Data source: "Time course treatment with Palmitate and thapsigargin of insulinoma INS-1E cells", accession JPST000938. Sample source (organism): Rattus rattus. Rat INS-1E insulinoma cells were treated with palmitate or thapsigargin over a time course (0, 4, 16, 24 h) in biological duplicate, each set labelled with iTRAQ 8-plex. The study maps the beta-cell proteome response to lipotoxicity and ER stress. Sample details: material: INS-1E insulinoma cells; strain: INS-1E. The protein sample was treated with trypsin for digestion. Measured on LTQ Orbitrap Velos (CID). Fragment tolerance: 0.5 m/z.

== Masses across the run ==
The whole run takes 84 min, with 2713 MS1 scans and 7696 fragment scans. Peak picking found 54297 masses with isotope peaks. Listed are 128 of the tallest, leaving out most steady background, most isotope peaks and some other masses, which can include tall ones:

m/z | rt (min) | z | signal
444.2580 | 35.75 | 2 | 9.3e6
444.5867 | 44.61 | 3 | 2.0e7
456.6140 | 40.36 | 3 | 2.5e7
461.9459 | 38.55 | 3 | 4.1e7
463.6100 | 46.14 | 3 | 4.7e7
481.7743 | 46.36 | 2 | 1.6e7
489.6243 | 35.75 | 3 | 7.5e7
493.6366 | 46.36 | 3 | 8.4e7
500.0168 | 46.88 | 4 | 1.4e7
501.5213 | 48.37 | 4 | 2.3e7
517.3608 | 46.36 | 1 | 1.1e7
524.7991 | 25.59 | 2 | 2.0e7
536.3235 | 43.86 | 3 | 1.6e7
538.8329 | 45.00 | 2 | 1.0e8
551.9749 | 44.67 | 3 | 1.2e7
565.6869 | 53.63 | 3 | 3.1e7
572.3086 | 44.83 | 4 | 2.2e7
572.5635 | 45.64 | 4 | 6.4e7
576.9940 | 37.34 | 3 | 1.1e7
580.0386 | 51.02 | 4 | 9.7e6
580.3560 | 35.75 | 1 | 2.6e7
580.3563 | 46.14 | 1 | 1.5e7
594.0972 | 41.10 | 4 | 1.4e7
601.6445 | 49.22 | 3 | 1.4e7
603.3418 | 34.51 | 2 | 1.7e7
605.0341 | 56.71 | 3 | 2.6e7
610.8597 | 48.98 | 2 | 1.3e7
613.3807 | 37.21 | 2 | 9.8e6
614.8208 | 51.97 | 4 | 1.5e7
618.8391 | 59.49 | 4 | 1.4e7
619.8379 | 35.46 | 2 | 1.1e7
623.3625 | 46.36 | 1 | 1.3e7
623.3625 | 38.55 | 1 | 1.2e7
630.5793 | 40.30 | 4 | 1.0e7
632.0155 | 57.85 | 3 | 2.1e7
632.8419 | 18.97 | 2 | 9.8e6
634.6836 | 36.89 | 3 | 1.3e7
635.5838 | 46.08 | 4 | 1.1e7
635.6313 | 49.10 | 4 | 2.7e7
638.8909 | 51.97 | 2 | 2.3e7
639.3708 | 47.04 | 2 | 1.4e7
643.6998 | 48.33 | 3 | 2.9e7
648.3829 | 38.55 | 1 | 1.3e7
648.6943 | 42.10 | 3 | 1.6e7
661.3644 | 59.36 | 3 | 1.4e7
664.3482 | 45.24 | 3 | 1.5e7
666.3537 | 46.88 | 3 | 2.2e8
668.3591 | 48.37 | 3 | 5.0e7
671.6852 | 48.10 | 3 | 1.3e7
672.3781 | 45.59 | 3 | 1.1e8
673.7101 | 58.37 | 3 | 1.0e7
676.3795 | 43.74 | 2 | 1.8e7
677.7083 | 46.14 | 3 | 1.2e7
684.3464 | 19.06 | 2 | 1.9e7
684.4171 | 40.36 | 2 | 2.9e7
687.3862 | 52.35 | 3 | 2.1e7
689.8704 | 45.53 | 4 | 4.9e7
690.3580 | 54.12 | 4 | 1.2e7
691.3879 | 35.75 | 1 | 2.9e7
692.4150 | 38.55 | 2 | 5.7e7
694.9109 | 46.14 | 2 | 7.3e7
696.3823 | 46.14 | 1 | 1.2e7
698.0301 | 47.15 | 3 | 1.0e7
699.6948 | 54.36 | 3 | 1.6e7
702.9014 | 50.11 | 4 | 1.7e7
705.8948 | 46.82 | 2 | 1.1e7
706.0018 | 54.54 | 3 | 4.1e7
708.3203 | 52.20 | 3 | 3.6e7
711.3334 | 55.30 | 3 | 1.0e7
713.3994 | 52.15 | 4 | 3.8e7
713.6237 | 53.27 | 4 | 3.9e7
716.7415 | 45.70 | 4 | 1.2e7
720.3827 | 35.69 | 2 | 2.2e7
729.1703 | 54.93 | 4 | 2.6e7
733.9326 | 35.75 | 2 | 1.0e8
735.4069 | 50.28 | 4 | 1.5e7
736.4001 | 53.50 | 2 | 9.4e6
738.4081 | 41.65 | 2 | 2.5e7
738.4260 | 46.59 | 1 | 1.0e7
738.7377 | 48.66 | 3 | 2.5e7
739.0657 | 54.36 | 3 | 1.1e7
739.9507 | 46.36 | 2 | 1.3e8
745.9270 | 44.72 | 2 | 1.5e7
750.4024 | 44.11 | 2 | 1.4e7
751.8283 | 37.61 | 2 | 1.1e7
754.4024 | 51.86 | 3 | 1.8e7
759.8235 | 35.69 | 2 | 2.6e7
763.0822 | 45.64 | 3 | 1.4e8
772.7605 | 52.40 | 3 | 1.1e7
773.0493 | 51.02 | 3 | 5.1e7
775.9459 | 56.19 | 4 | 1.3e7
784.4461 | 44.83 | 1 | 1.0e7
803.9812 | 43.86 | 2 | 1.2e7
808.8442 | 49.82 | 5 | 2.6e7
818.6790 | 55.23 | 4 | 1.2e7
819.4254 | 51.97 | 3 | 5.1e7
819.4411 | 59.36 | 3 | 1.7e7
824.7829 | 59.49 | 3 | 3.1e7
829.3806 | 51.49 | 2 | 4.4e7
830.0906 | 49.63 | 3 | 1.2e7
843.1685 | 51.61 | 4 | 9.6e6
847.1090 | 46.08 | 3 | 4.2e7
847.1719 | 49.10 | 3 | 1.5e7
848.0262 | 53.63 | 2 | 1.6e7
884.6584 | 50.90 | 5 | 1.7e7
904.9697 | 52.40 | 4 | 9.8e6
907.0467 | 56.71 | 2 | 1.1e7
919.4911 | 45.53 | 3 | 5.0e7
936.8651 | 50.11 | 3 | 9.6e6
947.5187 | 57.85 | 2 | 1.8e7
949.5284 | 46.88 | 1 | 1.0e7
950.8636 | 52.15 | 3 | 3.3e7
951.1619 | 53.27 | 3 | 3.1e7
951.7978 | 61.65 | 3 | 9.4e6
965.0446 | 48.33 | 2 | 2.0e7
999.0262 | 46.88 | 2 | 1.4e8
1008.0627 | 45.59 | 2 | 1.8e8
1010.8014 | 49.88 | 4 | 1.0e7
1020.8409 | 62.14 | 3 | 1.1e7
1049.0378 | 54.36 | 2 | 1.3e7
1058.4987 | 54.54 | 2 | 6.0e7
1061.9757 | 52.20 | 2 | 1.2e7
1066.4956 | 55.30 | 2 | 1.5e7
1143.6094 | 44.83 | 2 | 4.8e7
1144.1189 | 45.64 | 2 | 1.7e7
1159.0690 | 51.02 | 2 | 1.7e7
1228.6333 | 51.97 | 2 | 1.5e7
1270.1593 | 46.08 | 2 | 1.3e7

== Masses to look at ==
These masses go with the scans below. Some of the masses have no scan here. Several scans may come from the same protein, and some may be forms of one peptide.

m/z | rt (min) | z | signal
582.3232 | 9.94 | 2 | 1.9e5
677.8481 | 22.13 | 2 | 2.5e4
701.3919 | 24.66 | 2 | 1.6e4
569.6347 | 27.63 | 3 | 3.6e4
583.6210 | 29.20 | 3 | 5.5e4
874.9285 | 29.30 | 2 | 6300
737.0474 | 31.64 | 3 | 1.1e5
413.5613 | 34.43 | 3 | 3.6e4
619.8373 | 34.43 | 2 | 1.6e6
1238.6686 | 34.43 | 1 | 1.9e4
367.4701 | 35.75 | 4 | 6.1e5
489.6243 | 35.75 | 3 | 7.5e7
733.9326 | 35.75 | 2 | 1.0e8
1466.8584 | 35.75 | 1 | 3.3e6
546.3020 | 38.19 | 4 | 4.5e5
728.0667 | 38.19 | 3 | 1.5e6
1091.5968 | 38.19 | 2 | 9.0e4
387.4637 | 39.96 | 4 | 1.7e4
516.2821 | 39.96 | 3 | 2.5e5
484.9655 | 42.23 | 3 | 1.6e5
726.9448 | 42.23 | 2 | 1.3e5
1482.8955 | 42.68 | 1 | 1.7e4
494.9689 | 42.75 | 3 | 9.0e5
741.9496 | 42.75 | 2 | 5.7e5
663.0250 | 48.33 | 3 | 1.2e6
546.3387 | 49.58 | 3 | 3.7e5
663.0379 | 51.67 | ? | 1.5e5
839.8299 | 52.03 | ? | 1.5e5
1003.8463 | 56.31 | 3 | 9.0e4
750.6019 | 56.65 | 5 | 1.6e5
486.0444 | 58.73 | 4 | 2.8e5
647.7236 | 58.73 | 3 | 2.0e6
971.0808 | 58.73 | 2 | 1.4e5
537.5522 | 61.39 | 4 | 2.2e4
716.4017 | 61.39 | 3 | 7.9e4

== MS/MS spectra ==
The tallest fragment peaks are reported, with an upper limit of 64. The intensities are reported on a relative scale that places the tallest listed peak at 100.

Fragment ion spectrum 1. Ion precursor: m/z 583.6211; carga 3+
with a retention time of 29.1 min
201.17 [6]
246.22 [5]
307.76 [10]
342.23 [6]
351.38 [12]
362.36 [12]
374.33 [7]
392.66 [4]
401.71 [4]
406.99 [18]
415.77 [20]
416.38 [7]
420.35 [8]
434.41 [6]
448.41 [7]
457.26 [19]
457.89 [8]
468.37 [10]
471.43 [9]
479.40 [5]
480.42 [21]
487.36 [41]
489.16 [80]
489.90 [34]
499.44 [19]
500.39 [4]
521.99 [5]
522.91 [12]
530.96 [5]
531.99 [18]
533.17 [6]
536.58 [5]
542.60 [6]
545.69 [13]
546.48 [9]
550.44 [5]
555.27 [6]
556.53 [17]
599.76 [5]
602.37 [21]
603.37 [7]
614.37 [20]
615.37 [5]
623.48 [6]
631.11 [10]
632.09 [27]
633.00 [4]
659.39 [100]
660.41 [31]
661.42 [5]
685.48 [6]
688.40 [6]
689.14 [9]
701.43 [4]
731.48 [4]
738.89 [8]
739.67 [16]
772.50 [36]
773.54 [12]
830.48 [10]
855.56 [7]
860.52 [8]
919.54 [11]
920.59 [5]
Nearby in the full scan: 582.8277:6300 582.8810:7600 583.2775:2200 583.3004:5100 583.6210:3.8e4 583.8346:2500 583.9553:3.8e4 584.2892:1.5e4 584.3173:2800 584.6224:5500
Candidate sequences:
1. [iTRAQ8plex]-GHDSEM[Oxidation]IGDLQAR, probability 0.99
From: Rho-associated protein kinase 1 (Rock1, Q63644, Rattus norvegicus)
Fragment ions:
246.22: y2
307.76: b3²⁺
351.38: b4²⁺
362.36: b1
374.33: y3
415.77: b5²⁺
471.43: a2
480.42: b6-H2O²⁺
487.36: y4
489.16: b6²⁺
499.44: b2
500.39: b2 iso1
545.69: b7²⁺
602.37: y5
603.37: y5 iso1
614.37: b3
615.37: b3 iso1
632.09: b9²⁺
659.39: y6
660.41: y6 iso1
688.40: b10²⁺
701.43: b4
772.50: y7
773.54: y7 iso1
830.48: b5
919.54: y8
920.59: y8 iso1

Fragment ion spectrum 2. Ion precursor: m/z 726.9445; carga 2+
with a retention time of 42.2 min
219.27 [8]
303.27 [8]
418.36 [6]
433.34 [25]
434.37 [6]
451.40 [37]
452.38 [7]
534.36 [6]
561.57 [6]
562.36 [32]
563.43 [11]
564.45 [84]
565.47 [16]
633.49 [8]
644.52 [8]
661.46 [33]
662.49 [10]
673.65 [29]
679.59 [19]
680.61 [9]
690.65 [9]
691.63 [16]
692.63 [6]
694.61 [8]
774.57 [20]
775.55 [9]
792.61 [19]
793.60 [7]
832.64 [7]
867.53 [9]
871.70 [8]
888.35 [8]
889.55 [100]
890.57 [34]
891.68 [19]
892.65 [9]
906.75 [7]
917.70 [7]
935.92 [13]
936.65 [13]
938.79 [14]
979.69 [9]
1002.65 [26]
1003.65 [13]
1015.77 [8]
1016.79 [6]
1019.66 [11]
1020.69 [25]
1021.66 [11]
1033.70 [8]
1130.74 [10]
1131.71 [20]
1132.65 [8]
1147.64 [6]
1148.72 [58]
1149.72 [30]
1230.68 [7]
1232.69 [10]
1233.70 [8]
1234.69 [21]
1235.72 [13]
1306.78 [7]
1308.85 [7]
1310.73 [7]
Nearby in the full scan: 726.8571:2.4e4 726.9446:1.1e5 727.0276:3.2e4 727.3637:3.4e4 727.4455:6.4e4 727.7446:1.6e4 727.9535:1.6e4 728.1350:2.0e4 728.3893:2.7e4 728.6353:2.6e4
Candidate sequences:
1. [iTRAQ8plex]-QEVIDIK[iTRAQ8plex], probability 0.99
From: Endoplasmic reticulum aminopeptidase 1 (Erap1, Q9JJ22, Rattus norvegicus)
Fragment ions:
433.34: b1
451.40: y1
452.38: y1 iso1
534.36: a2
562.36: b2
563.43: b2 iso1
564.45: y2
565.47: y2 iso1
633.49: a3
644.52: b3-NH3
661.46: b3
679.59: y3
680.61: y3 iso1
774.57: b4
792.61: y4
793.60: y4 iso1
889.55: b5
890.57: b5 iso1
891.68: y5
892.65: y5 iso1
1002.65: b6
1020.69: y6
1021.66: y6 iso1

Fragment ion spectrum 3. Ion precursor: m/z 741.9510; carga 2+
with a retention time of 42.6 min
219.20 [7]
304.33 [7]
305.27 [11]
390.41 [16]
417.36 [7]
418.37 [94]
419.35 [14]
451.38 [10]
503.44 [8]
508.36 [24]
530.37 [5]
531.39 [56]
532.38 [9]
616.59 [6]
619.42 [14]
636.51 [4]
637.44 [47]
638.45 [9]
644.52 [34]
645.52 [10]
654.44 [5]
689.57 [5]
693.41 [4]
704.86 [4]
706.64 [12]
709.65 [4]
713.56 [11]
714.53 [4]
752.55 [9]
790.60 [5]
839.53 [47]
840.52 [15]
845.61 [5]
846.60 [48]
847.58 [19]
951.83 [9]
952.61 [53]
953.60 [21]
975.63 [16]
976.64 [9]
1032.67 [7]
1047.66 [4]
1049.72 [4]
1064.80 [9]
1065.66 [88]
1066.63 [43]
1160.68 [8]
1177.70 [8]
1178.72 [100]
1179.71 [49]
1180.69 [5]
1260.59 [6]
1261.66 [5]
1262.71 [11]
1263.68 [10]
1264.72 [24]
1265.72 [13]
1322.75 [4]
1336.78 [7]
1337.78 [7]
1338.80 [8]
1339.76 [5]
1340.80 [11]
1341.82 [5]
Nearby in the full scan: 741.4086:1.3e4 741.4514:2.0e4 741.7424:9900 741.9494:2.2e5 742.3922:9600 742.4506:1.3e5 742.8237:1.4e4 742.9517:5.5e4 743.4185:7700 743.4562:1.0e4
Candidate sequences:
1. [iTRAQ8plex]-IILSDEGK[iTRAQ8plex], probability 0.99
From: TEA domain transcription factor 3 (Tead3, A0ABK0M1I4, Rattus norvegicus)
Fragment ions:
390.41: a1
418.37: b1
419.35: b1 iso1
451.38: y1
503.44: a2
508.36: y2
531.39: b2
532.38: b2 iso1
616.59: a3
619.42: y3-H2O
637.44: y3
638.45: y3 iso1
644.52: b3
645.52: b3 iso1
713.56: b4-H2O
752.55: y4
839.53: y5
840.52: y5 iso1
846.60: b5
847.58: b5 iso1
952.61: y6
953.60: y6 iso1
975.63: b6
976.64: b6 iso1
1032.67: b7
1047.66: y7-H2O
1065.66: y7
1066.63: y7 iso1

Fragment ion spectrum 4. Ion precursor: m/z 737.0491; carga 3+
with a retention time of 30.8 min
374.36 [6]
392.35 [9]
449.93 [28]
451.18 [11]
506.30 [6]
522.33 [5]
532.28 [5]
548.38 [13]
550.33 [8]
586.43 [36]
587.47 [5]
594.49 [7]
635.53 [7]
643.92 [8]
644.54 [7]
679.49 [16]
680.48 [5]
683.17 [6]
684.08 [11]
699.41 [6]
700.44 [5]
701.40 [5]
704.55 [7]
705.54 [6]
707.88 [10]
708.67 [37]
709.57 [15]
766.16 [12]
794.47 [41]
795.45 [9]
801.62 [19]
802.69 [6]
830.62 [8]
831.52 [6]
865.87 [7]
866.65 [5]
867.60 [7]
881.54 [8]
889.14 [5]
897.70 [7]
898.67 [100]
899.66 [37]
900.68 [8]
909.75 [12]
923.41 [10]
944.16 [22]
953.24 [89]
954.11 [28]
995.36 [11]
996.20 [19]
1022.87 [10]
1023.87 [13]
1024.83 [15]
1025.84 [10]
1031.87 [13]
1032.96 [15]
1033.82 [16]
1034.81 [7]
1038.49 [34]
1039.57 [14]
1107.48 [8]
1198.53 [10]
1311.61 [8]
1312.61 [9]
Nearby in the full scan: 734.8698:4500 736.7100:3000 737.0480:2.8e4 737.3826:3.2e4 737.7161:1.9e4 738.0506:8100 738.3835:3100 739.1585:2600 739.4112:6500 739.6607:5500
Candidate sequences:
1. [iTRAQ8plex]-SSAEDEDC[Carbamidomethyl]LPPRPK[iTRAQ8plex], probability 0.99
From: La-related protein 7 (Larp7, Q5XI01, Rattus norvegicus)
Fragment ions:
392.35: b1
449.93: y5²⁺
522.33: a3
532.28: b3-H2O
548.38: y2
550.33: b3
586.43: y7²⁺
643.92: y8²⁺
679.49: b4
680.48: b4 iso1
699.41: y9-H2O²⁺
704.55: y3
708.67: y9²⁺
766.16: y10²⁺
794.47: b5
795.45: b5 iso1
801.62: y4
802.69: y4 iso1
830.62: y11²⁺
865.87: y12²⁺
881.54: y5-NH3
898.67: y5
899.66: y5 iso1
909.75: y13²⁺
923.41: b6
1038.49: b7
1039.57: b7 iso1
1198.53: b8
1311.61: b9

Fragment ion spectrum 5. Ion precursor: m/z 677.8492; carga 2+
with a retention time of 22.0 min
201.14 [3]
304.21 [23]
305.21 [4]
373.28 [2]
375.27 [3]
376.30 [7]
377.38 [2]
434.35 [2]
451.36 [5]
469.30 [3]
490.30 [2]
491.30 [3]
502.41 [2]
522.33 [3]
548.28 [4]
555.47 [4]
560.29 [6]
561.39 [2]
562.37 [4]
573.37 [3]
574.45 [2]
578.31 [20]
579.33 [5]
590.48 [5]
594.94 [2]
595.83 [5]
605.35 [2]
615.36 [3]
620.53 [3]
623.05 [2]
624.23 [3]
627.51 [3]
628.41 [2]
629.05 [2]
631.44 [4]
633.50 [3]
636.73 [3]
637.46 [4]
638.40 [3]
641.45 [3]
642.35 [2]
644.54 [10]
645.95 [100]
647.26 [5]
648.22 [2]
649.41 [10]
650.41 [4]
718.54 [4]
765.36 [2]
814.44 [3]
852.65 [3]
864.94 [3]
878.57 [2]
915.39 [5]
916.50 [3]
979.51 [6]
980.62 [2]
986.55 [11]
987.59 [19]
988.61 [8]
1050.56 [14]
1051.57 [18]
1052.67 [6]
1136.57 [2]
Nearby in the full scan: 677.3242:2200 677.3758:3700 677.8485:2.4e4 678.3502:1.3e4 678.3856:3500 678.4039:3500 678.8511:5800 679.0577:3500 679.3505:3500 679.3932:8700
Candidate sequences:
1. [iTRAQ8plex]-ATLQAM[Oxidation]DER, probability 0.98
From: Kynurenine--oxoglutarate transaminase 1 (Kyat1, Q08415, Rattus norvegicus)
Fragment ions:
304.21: y2
376.30: b1
377.38: b1 iso1
490.30: y8²⁺
548.28: y4-H2O
562.37: a3
590.48: b3
718.54: b4
765.36: y6
979.51: y8
980.62: y8 iso1
1051.57: b7
1052.67: b7 iso1

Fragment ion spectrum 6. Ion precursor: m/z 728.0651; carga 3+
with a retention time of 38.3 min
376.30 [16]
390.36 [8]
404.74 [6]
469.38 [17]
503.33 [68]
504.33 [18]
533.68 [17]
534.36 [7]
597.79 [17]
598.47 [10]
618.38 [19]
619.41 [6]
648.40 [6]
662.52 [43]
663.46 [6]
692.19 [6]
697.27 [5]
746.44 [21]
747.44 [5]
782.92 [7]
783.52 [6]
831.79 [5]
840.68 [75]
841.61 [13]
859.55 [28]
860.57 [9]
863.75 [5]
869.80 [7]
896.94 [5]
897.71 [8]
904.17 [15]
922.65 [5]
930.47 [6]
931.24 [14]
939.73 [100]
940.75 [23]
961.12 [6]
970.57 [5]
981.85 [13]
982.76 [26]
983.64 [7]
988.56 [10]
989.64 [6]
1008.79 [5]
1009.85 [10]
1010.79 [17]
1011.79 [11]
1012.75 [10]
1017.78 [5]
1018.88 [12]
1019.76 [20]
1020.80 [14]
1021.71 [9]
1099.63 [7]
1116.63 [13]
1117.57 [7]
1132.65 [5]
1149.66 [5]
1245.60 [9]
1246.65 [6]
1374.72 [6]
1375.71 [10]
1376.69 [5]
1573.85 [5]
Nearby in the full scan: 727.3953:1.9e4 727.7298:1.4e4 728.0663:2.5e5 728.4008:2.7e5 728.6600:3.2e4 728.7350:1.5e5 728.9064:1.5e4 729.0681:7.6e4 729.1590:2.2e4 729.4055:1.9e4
Candidate sequences:
1. [iTRAQ8plex]-AK[iTRAQ8plex]EEQELQDIQSR, probability 0.99
From: RCG49687, isoform CRA_e (rCG_49687, A6K2I5, Rattus norvegicus)
Fragment ions:
376.30: b1
390.36: y3
404.74: b2²⁺
469.38: b3²⁺
503.33: y4
504.33: y4 iso1
618.38: y5
619.41: y5 iso1
662.52: b6²⁺
746.44: y6
747.44: y6 iso1
782.92: b8²⁺
840.68: b9²⁺
859.55: y7
860.57: y7 iso1
896.94: b10²⁺
904.17: y12²⁺
961.12: b11²⁺
970.57: y8-H2O
988.56: y8
989.64: y8 iso1
1099.63: y9-NH3
1116.63: y9
1117.57: y9 iso1
1245.60: y10
1246.65: y10 iso1
1374.72: y11

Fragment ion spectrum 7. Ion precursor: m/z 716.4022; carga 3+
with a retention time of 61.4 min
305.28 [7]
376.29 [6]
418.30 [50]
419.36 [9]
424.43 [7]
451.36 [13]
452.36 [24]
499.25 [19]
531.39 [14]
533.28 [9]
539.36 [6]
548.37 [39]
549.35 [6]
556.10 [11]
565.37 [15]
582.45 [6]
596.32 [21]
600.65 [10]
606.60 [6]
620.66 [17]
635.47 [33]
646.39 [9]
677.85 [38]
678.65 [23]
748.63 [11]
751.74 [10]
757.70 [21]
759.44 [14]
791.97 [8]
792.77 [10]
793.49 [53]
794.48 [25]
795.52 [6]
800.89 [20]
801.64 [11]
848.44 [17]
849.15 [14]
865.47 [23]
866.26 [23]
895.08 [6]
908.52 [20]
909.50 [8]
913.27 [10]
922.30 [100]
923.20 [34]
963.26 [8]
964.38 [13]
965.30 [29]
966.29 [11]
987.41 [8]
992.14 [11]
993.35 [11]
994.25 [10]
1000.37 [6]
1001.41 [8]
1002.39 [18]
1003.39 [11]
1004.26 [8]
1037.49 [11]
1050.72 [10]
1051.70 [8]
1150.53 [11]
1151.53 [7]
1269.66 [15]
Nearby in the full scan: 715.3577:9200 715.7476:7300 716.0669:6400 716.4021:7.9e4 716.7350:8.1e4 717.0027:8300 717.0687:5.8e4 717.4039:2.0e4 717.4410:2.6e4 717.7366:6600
Candidate sequences:
1. [iTRAQ8plex]-FLK[iTRAQ8plex]LEDFLDNER, probability 0.99
From: Serine/threonine-protein kinase N1 (Pkn1, Q63433, Rattus norvegicus)
Fragment ions:
418.30: y3
419.36: y3 iso1
424.43: a1
452.36: b1
533.28: y4
556.10: b4²⁺
565.37: b2
620.66: b5²⁺
646.39: y5
677.85: b6²⁺
751.74: b7²⁺
791.97: y10²⁺
793.49: y6
794.48: y6 iso1
848.44: y11²⁺
865.47: b9²⁺
908.52: y7
909.50: y7 iso1
922.30: b10²⁺
987.41: b11²⁺
1037.49: y8
1150.53: y9
1151.53: y9 iso1

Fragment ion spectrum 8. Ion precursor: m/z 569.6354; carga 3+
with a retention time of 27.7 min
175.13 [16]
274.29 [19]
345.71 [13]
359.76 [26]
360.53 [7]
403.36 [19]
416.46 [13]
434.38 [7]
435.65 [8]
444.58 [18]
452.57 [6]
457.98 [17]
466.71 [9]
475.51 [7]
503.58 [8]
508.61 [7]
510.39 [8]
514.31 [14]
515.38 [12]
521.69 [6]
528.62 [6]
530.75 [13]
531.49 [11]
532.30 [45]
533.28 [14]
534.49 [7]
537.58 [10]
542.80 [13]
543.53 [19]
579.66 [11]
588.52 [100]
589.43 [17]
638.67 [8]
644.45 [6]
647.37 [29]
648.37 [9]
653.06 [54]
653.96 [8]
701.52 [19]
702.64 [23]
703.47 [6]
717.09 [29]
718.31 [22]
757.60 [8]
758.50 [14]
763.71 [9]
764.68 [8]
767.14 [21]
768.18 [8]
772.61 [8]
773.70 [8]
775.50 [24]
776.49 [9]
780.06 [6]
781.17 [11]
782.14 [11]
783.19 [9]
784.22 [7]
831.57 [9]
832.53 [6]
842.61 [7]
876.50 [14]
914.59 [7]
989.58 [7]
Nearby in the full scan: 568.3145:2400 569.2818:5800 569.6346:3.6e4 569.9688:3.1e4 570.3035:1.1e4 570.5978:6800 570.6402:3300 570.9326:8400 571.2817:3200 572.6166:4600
Candidate sequences:
1. [iTRAQ8plex]-LGEVQTGWEDLR, probability 0.95
From: Spectrin beta chain, non-erythrocytic 2 (Sptbn2, Q9QWN8, Rattus norvegicus)
Fragment ions:
175.13: y1
359.76: y5²⁺
403.36: y3
457.98: b6-H2O²⁺
466.71: b6²⁺
475.51: b2
514.31: y4-H2O
532.30: y4
533.28: y4 iso1
588.52: b8²⁺
653.06: b9²⁺
701.52: b10-H2O²⁺ or y5-NH3
767.14: b11²⁺
775.50: y6
776.49: y6 iso1
831.57: b5
876.50: y7
914.59: b6-H2O
989.58: b7

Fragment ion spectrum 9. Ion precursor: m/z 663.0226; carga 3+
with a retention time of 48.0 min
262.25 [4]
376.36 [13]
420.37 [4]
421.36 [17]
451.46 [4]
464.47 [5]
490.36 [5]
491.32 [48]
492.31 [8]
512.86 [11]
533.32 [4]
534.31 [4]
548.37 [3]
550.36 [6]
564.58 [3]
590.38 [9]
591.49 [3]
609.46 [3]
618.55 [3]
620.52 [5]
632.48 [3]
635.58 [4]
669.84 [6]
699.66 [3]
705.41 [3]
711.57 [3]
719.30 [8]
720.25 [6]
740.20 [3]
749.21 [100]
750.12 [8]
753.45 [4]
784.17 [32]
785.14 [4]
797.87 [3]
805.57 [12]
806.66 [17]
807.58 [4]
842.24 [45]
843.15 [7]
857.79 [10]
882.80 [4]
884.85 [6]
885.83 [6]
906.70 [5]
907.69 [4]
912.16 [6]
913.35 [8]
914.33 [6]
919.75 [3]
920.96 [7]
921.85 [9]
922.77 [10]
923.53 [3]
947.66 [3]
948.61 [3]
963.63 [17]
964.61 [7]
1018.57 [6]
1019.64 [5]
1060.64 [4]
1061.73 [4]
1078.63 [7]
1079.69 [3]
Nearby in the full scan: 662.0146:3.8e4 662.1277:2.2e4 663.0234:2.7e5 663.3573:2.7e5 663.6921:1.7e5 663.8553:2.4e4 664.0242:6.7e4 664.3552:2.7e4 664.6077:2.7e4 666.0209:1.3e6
Candidate sequences:
1. [iTRAQ8plex]-ADVYRDGTGVVEFVR, probability 0.99
From: Serine/arginine-rich splicing factor 1 (Srsf1, A0A8I6GMR8, Rattus norvegicus)
Fragment ions:
376.36: b1
421.36: y3
491.32: b2
492.31: b2 iso1
512.86: b6²⁺
550.36: y4
590.38: b3
591.49: b3 iso1
620.52: b9²⁺
719.30: b11²⁺
749.21: y13²⁺
753.45: b4
784.17: b12²⁺
805.57: y7
806.66: y14²⁺
857.79: b13²⁺
906.70: y8
907.69: y8 iso1
963.63: y9
964.61: y9 iso1
1060.64: y10-H2O
1078.63: y10
1079.69: y10 iso1

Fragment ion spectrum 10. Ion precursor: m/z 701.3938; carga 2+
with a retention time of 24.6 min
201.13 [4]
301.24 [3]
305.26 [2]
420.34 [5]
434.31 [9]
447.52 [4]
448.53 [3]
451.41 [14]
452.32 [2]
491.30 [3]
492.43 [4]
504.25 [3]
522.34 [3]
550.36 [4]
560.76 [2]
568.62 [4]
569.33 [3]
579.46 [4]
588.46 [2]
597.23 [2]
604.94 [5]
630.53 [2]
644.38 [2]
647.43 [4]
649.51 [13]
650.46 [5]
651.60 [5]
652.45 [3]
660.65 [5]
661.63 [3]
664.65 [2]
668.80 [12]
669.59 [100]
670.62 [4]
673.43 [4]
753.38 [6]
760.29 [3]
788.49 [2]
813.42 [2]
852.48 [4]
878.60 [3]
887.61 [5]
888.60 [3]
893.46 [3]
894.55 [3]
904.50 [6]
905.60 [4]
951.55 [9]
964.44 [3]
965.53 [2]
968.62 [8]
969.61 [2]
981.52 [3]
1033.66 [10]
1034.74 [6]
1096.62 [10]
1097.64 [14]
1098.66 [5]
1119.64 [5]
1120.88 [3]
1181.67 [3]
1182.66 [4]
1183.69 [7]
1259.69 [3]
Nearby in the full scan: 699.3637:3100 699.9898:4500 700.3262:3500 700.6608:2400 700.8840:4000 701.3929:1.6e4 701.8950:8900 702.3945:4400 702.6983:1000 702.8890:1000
Candidate sequences:
1. [iTRAQ8plex]-EGM[Oxidation]DVVK[iTRAQ8plex], probability 0.98
From: Peptidyl-prolyl cis-trans isomerase F, mitochondrial (Ppif, P29117, Rattus norvegicus)
Fragment ions:
434.31: b1
451.41: y1
452.32: y1 iso1
491.30: b2
550.36: y2
649.51: y3
650.46: y3 iso1
753.38: b4
852.48: b5
951.55: b6
968.62: y6
969.61: y6 iso1

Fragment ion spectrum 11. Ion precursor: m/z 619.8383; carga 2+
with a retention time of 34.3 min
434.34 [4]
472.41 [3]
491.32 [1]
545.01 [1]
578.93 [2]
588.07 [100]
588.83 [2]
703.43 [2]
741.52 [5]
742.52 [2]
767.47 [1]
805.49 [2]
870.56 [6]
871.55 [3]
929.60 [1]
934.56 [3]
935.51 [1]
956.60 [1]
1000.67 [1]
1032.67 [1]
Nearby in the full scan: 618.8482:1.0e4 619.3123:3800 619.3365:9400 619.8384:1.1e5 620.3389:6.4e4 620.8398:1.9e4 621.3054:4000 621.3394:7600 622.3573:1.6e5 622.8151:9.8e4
Candidate sequences:
1. [iTRAQ8plex]-EGM[Oxidation]ELLAR, probability 0.90
From: Rab3 GTPase-activating protein non-catalytic subunit (Rab3gap2, Q5U1Z0, Rattus norvegicus)
Fragment ions:
434.34: b1
472.41: y4
491.32: b2
767.47: b4
805.49: y7

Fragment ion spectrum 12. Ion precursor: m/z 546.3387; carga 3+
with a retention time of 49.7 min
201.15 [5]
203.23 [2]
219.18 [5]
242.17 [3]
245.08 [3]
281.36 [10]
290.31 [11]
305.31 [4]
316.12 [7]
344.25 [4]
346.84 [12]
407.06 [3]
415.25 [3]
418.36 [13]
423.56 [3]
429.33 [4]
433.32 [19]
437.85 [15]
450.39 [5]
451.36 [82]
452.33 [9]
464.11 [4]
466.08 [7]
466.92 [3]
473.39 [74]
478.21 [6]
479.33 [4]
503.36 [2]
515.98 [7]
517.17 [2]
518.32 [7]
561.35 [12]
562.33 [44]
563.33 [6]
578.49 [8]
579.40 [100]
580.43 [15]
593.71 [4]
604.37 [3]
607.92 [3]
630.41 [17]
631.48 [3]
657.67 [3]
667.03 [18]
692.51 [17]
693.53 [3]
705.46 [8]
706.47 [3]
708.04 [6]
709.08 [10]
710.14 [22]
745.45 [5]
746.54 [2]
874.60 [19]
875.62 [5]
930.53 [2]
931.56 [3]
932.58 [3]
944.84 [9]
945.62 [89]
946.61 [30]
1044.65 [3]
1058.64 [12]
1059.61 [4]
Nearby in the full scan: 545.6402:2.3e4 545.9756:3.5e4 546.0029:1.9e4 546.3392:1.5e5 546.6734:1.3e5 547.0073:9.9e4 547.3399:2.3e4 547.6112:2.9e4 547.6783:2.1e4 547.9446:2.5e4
Candidate sequences:
1. [iTRAQ8plex]-LLVDEAIQK[iTRAQ8plex], probability 0.99
From: Serine--tRNA ligase, cytoplasmic (Sars1, Q6P799, Rattus norvegicus)
Fragment ions:
290.31: y2²⁺
346.84: y3²⁺
418.36: b1
433.32: y1-H2O
437.85: b5²⁺ or y5-H2O²⁺
451.36: y1
452.33: y1 iso1
473.39: b6²⁺
503.36: a2
561.35: y2-H2O
562.33: y2-NH3
563.33: y2-NH3 iso1
579.40: y2
580.43: y2 iso1
630.41: b3
631.48: b3 iso1
692.51: y3
693.53: y3 iso1
745.45: b4
874.60: b5
875.62: b5 iso1
945.62: b6
946.61: b6 iso1
1058.64: b7
1059.61: b7 iso1

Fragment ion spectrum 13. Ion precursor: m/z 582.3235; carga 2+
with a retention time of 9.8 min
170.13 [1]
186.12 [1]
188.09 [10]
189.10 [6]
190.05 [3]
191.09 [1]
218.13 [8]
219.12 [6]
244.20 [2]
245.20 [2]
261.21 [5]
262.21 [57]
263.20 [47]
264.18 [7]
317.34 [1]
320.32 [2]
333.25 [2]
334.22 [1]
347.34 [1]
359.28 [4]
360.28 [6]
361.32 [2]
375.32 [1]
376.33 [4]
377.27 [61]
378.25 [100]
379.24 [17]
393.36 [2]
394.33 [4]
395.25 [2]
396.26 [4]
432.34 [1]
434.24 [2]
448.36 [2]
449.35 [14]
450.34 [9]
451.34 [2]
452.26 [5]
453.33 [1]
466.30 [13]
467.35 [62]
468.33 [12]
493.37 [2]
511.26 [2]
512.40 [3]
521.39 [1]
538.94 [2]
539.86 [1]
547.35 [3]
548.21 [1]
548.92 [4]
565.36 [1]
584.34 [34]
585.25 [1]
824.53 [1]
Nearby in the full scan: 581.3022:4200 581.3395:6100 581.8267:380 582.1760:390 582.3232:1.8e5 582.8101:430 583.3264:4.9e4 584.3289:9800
Candidate sequences: no reliable match

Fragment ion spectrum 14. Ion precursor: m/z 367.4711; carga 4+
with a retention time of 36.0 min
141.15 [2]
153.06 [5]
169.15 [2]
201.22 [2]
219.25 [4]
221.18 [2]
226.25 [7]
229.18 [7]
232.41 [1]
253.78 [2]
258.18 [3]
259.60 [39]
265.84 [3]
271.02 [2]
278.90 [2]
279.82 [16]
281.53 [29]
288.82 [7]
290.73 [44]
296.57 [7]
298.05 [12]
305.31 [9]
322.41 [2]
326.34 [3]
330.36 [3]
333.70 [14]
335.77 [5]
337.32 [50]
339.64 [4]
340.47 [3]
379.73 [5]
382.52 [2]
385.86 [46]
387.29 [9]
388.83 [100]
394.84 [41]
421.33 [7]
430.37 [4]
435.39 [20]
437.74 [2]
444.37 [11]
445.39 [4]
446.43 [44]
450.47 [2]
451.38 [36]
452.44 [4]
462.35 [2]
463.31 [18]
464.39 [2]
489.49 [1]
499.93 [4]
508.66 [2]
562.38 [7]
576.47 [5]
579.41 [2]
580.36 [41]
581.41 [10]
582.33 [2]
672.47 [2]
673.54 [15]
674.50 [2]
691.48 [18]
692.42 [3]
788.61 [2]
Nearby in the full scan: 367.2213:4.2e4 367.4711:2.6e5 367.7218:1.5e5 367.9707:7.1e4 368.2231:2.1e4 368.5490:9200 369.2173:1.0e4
Candidate sequences:
1. [iTRAQ8plex]-GTLDPVEK[iTRAQ8plex], probability 0.98
From: Heat shock cognate 71 kDa protein (Hspa8, P63018, Rattus norvegicus)
Fragment ions:
226.25: y1²⁺
290.73: y2²⁺
337.32: b4-H2O²⁺
385.86: b5-H2O²⁺
388.83: y4²⁺
394.84: b5²⁺
435.39: a2 or b6-H2O²⁺
444.37: b6²⁺
446.43: y5²⁺
451.38: y1
452.44: y1 iso1
463.31: b2
464.39: b2 iso1
562.38: y2-H2O
576.47: b3
580.36: y2
581.41: y2 iso1
673.54: b4-H2O
674.50: b4-H2O iso1
691.48: b4
692.42: b4 iso1

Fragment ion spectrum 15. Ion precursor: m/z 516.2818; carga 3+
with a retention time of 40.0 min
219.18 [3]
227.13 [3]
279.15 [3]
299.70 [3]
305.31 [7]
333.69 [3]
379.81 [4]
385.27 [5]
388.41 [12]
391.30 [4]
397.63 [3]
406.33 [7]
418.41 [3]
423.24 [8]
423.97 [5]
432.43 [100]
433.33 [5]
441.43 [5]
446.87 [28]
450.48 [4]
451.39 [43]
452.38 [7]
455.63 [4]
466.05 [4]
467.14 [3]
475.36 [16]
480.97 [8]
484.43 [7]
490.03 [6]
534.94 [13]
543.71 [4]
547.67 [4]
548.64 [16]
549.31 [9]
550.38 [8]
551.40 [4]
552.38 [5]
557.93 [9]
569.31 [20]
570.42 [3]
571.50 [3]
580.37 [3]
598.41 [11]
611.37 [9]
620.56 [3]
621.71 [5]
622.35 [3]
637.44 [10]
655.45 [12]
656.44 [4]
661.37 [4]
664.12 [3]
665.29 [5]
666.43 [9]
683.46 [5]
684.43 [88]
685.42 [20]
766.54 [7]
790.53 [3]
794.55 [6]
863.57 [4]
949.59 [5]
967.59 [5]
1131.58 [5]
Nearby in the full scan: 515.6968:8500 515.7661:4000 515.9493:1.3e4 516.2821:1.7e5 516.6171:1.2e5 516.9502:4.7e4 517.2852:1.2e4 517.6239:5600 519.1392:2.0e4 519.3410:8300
Candidate sequences:
1. [iTRAQ8plex]-TYDPE[Dehydrated]GFK[iTRAQ8plex], probability 0.85
2. anything else, probability 0.15
From: Diphosphoinositol polyphosphate phosphohydrolase 3-alpha (Nudt11, D3ZYH3, Rattus norvegicus)
Fragment ions:
391.30: b4²⁺
406.33: b1
432.43: y5²⁺
446.87: b5²⁺
451.39: y1
452.38: y1 iso1
475.36: b6²⁺
490.03: y6²⁺
548.64: b7²⁺
569.31: b2
570.42: b2 iso1
598.41: y2
637.44: y3-H2O
655.45: y3
666.43: b3-H2O
684.43: b3
685.42: b3 iso1
766.54: y4
863.57: y5
949.59: b6

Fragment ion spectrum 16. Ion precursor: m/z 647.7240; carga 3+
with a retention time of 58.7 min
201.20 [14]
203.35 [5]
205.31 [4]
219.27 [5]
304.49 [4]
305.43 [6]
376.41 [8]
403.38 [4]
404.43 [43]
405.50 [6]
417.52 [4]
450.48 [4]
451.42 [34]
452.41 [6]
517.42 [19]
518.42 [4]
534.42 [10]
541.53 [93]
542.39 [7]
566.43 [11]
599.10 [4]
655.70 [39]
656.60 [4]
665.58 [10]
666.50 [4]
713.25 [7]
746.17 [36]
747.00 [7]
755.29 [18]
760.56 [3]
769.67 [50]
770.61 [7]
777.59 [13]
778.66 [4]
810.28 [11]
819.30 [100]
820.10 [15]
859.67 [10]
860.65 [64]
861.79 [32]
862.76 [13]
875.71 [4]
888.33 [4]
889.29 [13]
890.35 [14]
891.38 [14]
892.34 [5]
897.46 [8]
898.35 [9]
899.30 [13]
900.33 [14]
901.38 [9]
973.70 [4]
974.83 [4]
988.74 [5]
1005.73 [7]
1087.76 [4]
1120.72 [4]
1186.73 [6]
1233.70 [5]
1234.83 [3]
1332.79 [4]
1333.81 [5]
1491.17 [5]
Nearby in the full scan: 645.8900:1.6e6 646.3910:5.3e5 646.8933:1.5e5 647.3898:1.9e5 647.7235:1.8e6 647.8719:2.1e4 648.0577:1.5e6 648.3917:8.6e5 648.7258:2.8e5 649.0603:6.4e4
Candidate sequences:
1. [iTRAQ8plex]-VLDLDLFRVDK[iTRAQ8plex], probability 0.99
From: Serine--tRNA ligase, cytoplasmic (Sars1, Q6P799, Rattus norvegicus)
Fragment ions:
376.41: a1
404.43: b1
405.50: b1 iso1
451.42: y1
452.41: y1 iso1
517.42: b2
518.42: b2 iso1
541.53: y6²⁺
566.43: y2
599.10: y7²⁺
655.70: y8²⁺
665.58: y3
666.50: y3 iso1
713.25: y9²⁺
746.17: b10²⁺
760.56: y10-H2O²⁺
769.67: y10²⁺
860.65: b5
861.79: b5 iso1
973.70: b6
1120.72: b7

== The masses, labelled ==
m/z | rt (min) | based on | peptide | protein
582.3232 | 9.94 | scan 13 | unlabelled | -
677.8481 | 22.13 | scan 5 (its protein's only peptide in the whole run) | [iTRAQ8plex]-ATLQAM[Oxidation]DER | Kyat1 (rests on one peptide)
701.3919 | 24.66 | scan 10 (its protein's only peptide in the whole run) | [iTRAQ8plex]-EGM[Oxidation]DVVK[iTRAQ8plex] | Ppif (rests on one peptide)
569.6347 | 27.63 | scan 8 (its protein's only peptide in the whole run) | [iTRAQ8plex]-LGEVQTGWEDLR | Sptbn2 (rests on one peptide)
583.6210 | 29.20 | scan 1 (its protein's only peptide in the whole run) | [iTRAQ8plex]-GHDSEM[Oxidation]IGDLQAR | Rock1 (rests on one peptide)
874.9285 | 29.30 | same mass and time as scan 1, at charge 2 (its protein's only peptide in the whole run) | [iTRAQ8plex]-GHDSEM[Oxidation]IGDLQAR | Rock1 (rests on one peptide)
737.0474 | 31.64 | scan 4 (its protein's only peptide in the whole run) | [iTRAQ8plex]-SSAEDEDC[Carbamidomethyl]LPPRPK[iTRAQ8plex] | Larp7 (rests on one peptide)
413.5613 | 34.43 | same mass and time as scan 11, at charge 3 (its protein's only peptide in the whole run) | [iTRAQ8plex]-EGM[Oxidation]ELLAR | Rab3gap2 (rests on one peptide)
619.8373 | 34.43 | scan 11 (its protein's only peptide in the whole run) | [iTRAQ8plex]-EGM[Oxidation]ELLAR | Rab3gap2 (rests on one peptide)
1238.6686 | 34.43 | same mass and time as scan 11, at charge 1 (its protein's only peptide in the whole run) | [iTRAQ8plex]-EGM[Oxidation]ELLAR | Rab3gap2 (rests on one peptide)
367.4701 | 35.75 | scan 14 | [iTRAQ8plex]-GTLDPVEK[iTRAQ8plex] | Hspa8
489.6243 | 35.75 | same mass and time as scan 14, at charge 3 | [iTRAQ8plex]-GTLDPVEK[iTRAQ8plex] | Hspa8
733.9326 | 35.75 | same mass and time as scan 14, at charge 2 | [iTRAQ8plex]-GTLDPVEK[iTRAQ8plex] | Hspa8
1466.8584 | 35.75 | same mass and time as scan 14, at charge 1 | [iTRAQ8plex]-GTLDPVEK[iTRAQ8plex] | Hspa8
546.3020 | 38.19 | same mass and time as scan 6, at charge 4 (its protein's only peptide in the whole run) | [iTRAQ8plex]-AK[iTRAQ8plex]EEQELQDIQSR | RCG49687, isoform CRA_e (A6K2I5) (rests on one peptide)
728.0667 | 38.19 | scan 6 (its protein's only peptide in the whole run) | [iTRAQ8plex]-AK[iTRAQ8plex]EEQELQDIQSR | RCG49687, isoform CRA_e (A6K2I5) (rests on one peptide)
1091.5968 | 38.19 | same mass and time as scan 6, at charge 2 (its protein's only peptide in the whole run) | [iTRAQ8plex]-AK[iTRAQ8plex]EEQELQDIQSR | RCG49687, isoform CRA_e (A6K2I5) (rests on one peptide)
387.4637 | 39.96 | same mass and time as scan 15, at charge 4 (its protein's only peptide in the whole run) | [iTRAQ8plex]-TYDPE[Dehydrated]GFK[iTRAQ8plex] | Nudt11 (rests on one peptide)
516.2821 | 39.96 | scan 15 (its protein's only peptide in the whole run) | [iTRAQ8plex]-TYDPE[Dehydrated]GFK[iTRAQ8plex] | Nudt11 (rests on one peptide)
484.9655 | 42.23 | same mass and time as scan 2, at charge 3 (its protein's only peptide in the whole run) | [iTRAQ8plex]-QEVIDIK[iTRAQ8plex] | Erap1 (rests on one peptide)
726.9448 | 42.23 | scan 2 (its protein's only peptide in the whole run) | [iTRAQ8plex]-QEVIDIK[iTRAQ8plex] | Erap1 (rests on one peptide)
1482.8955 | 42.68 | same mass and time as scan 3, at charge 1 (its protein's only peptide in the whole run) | [iTRAQ8plex]-IILSDEGK[iTRAQ8plex] | Tead3 (rests on one peptide)
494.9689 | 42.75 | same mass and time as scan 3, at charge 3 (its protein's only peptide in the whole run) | [iTRAQ8plex]-IILSDEGK[iTRAQ8plex] | Tead3 (rests on one peptide)
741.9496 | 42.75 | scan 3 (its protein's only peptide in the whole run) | [iTRAQ8plex]-IILSDEGK[iTRAQ8plex] | Tead3 (rests on one peptide)
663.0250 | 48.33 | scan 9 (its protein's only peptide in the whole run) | [iTRAQ8plex]-ADVYRDGTGVVEFVR | Srsf1 (rests on one peptide)
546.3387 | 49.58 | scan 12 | [iTRAQ8plex]-LLVDEAIQK[iTRAQ8plex] | Sars1
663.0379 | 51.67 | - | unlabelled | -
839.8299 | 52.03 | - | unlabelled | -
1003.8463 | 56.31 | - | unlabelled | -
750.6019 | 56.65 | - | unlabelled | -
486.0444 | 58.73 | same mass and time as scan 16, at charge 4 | [iTRAQ8plex]-VLDLDLFRVDK[iTRAQ8plex] | Sars1
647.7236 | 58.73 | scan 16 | [iTRAQ8plex]-VLDLDLFRVDK[iTRAQ8plex] | Sars1
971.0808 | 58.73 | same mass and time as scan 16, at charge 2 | [iTRAQ8plex]-VLDLDLFRVDK[iTRAQ8plex] | Sars1
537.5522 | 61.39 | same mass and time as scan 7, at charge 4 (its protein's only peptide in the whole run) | [iTRAQ8plex]-FLK[iTRAQ8plex]LEDFLDNER | Pkn1 (rests on one peptide)
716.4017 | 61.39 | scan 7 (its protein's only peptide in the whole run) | [iTRAQ8plex]-FLK[iTRAQ8plex]LEDFLDNER | Pkn1 (rests on one peptide)

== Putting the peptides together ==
- Scans 12 and 16: 2 peptides of Serine--tRNA ligase, cytoplasmic (Sars1, Q6P799, Rattus norvegicus). These scans cover residues 2-12 and 108-116 of its 512 residues.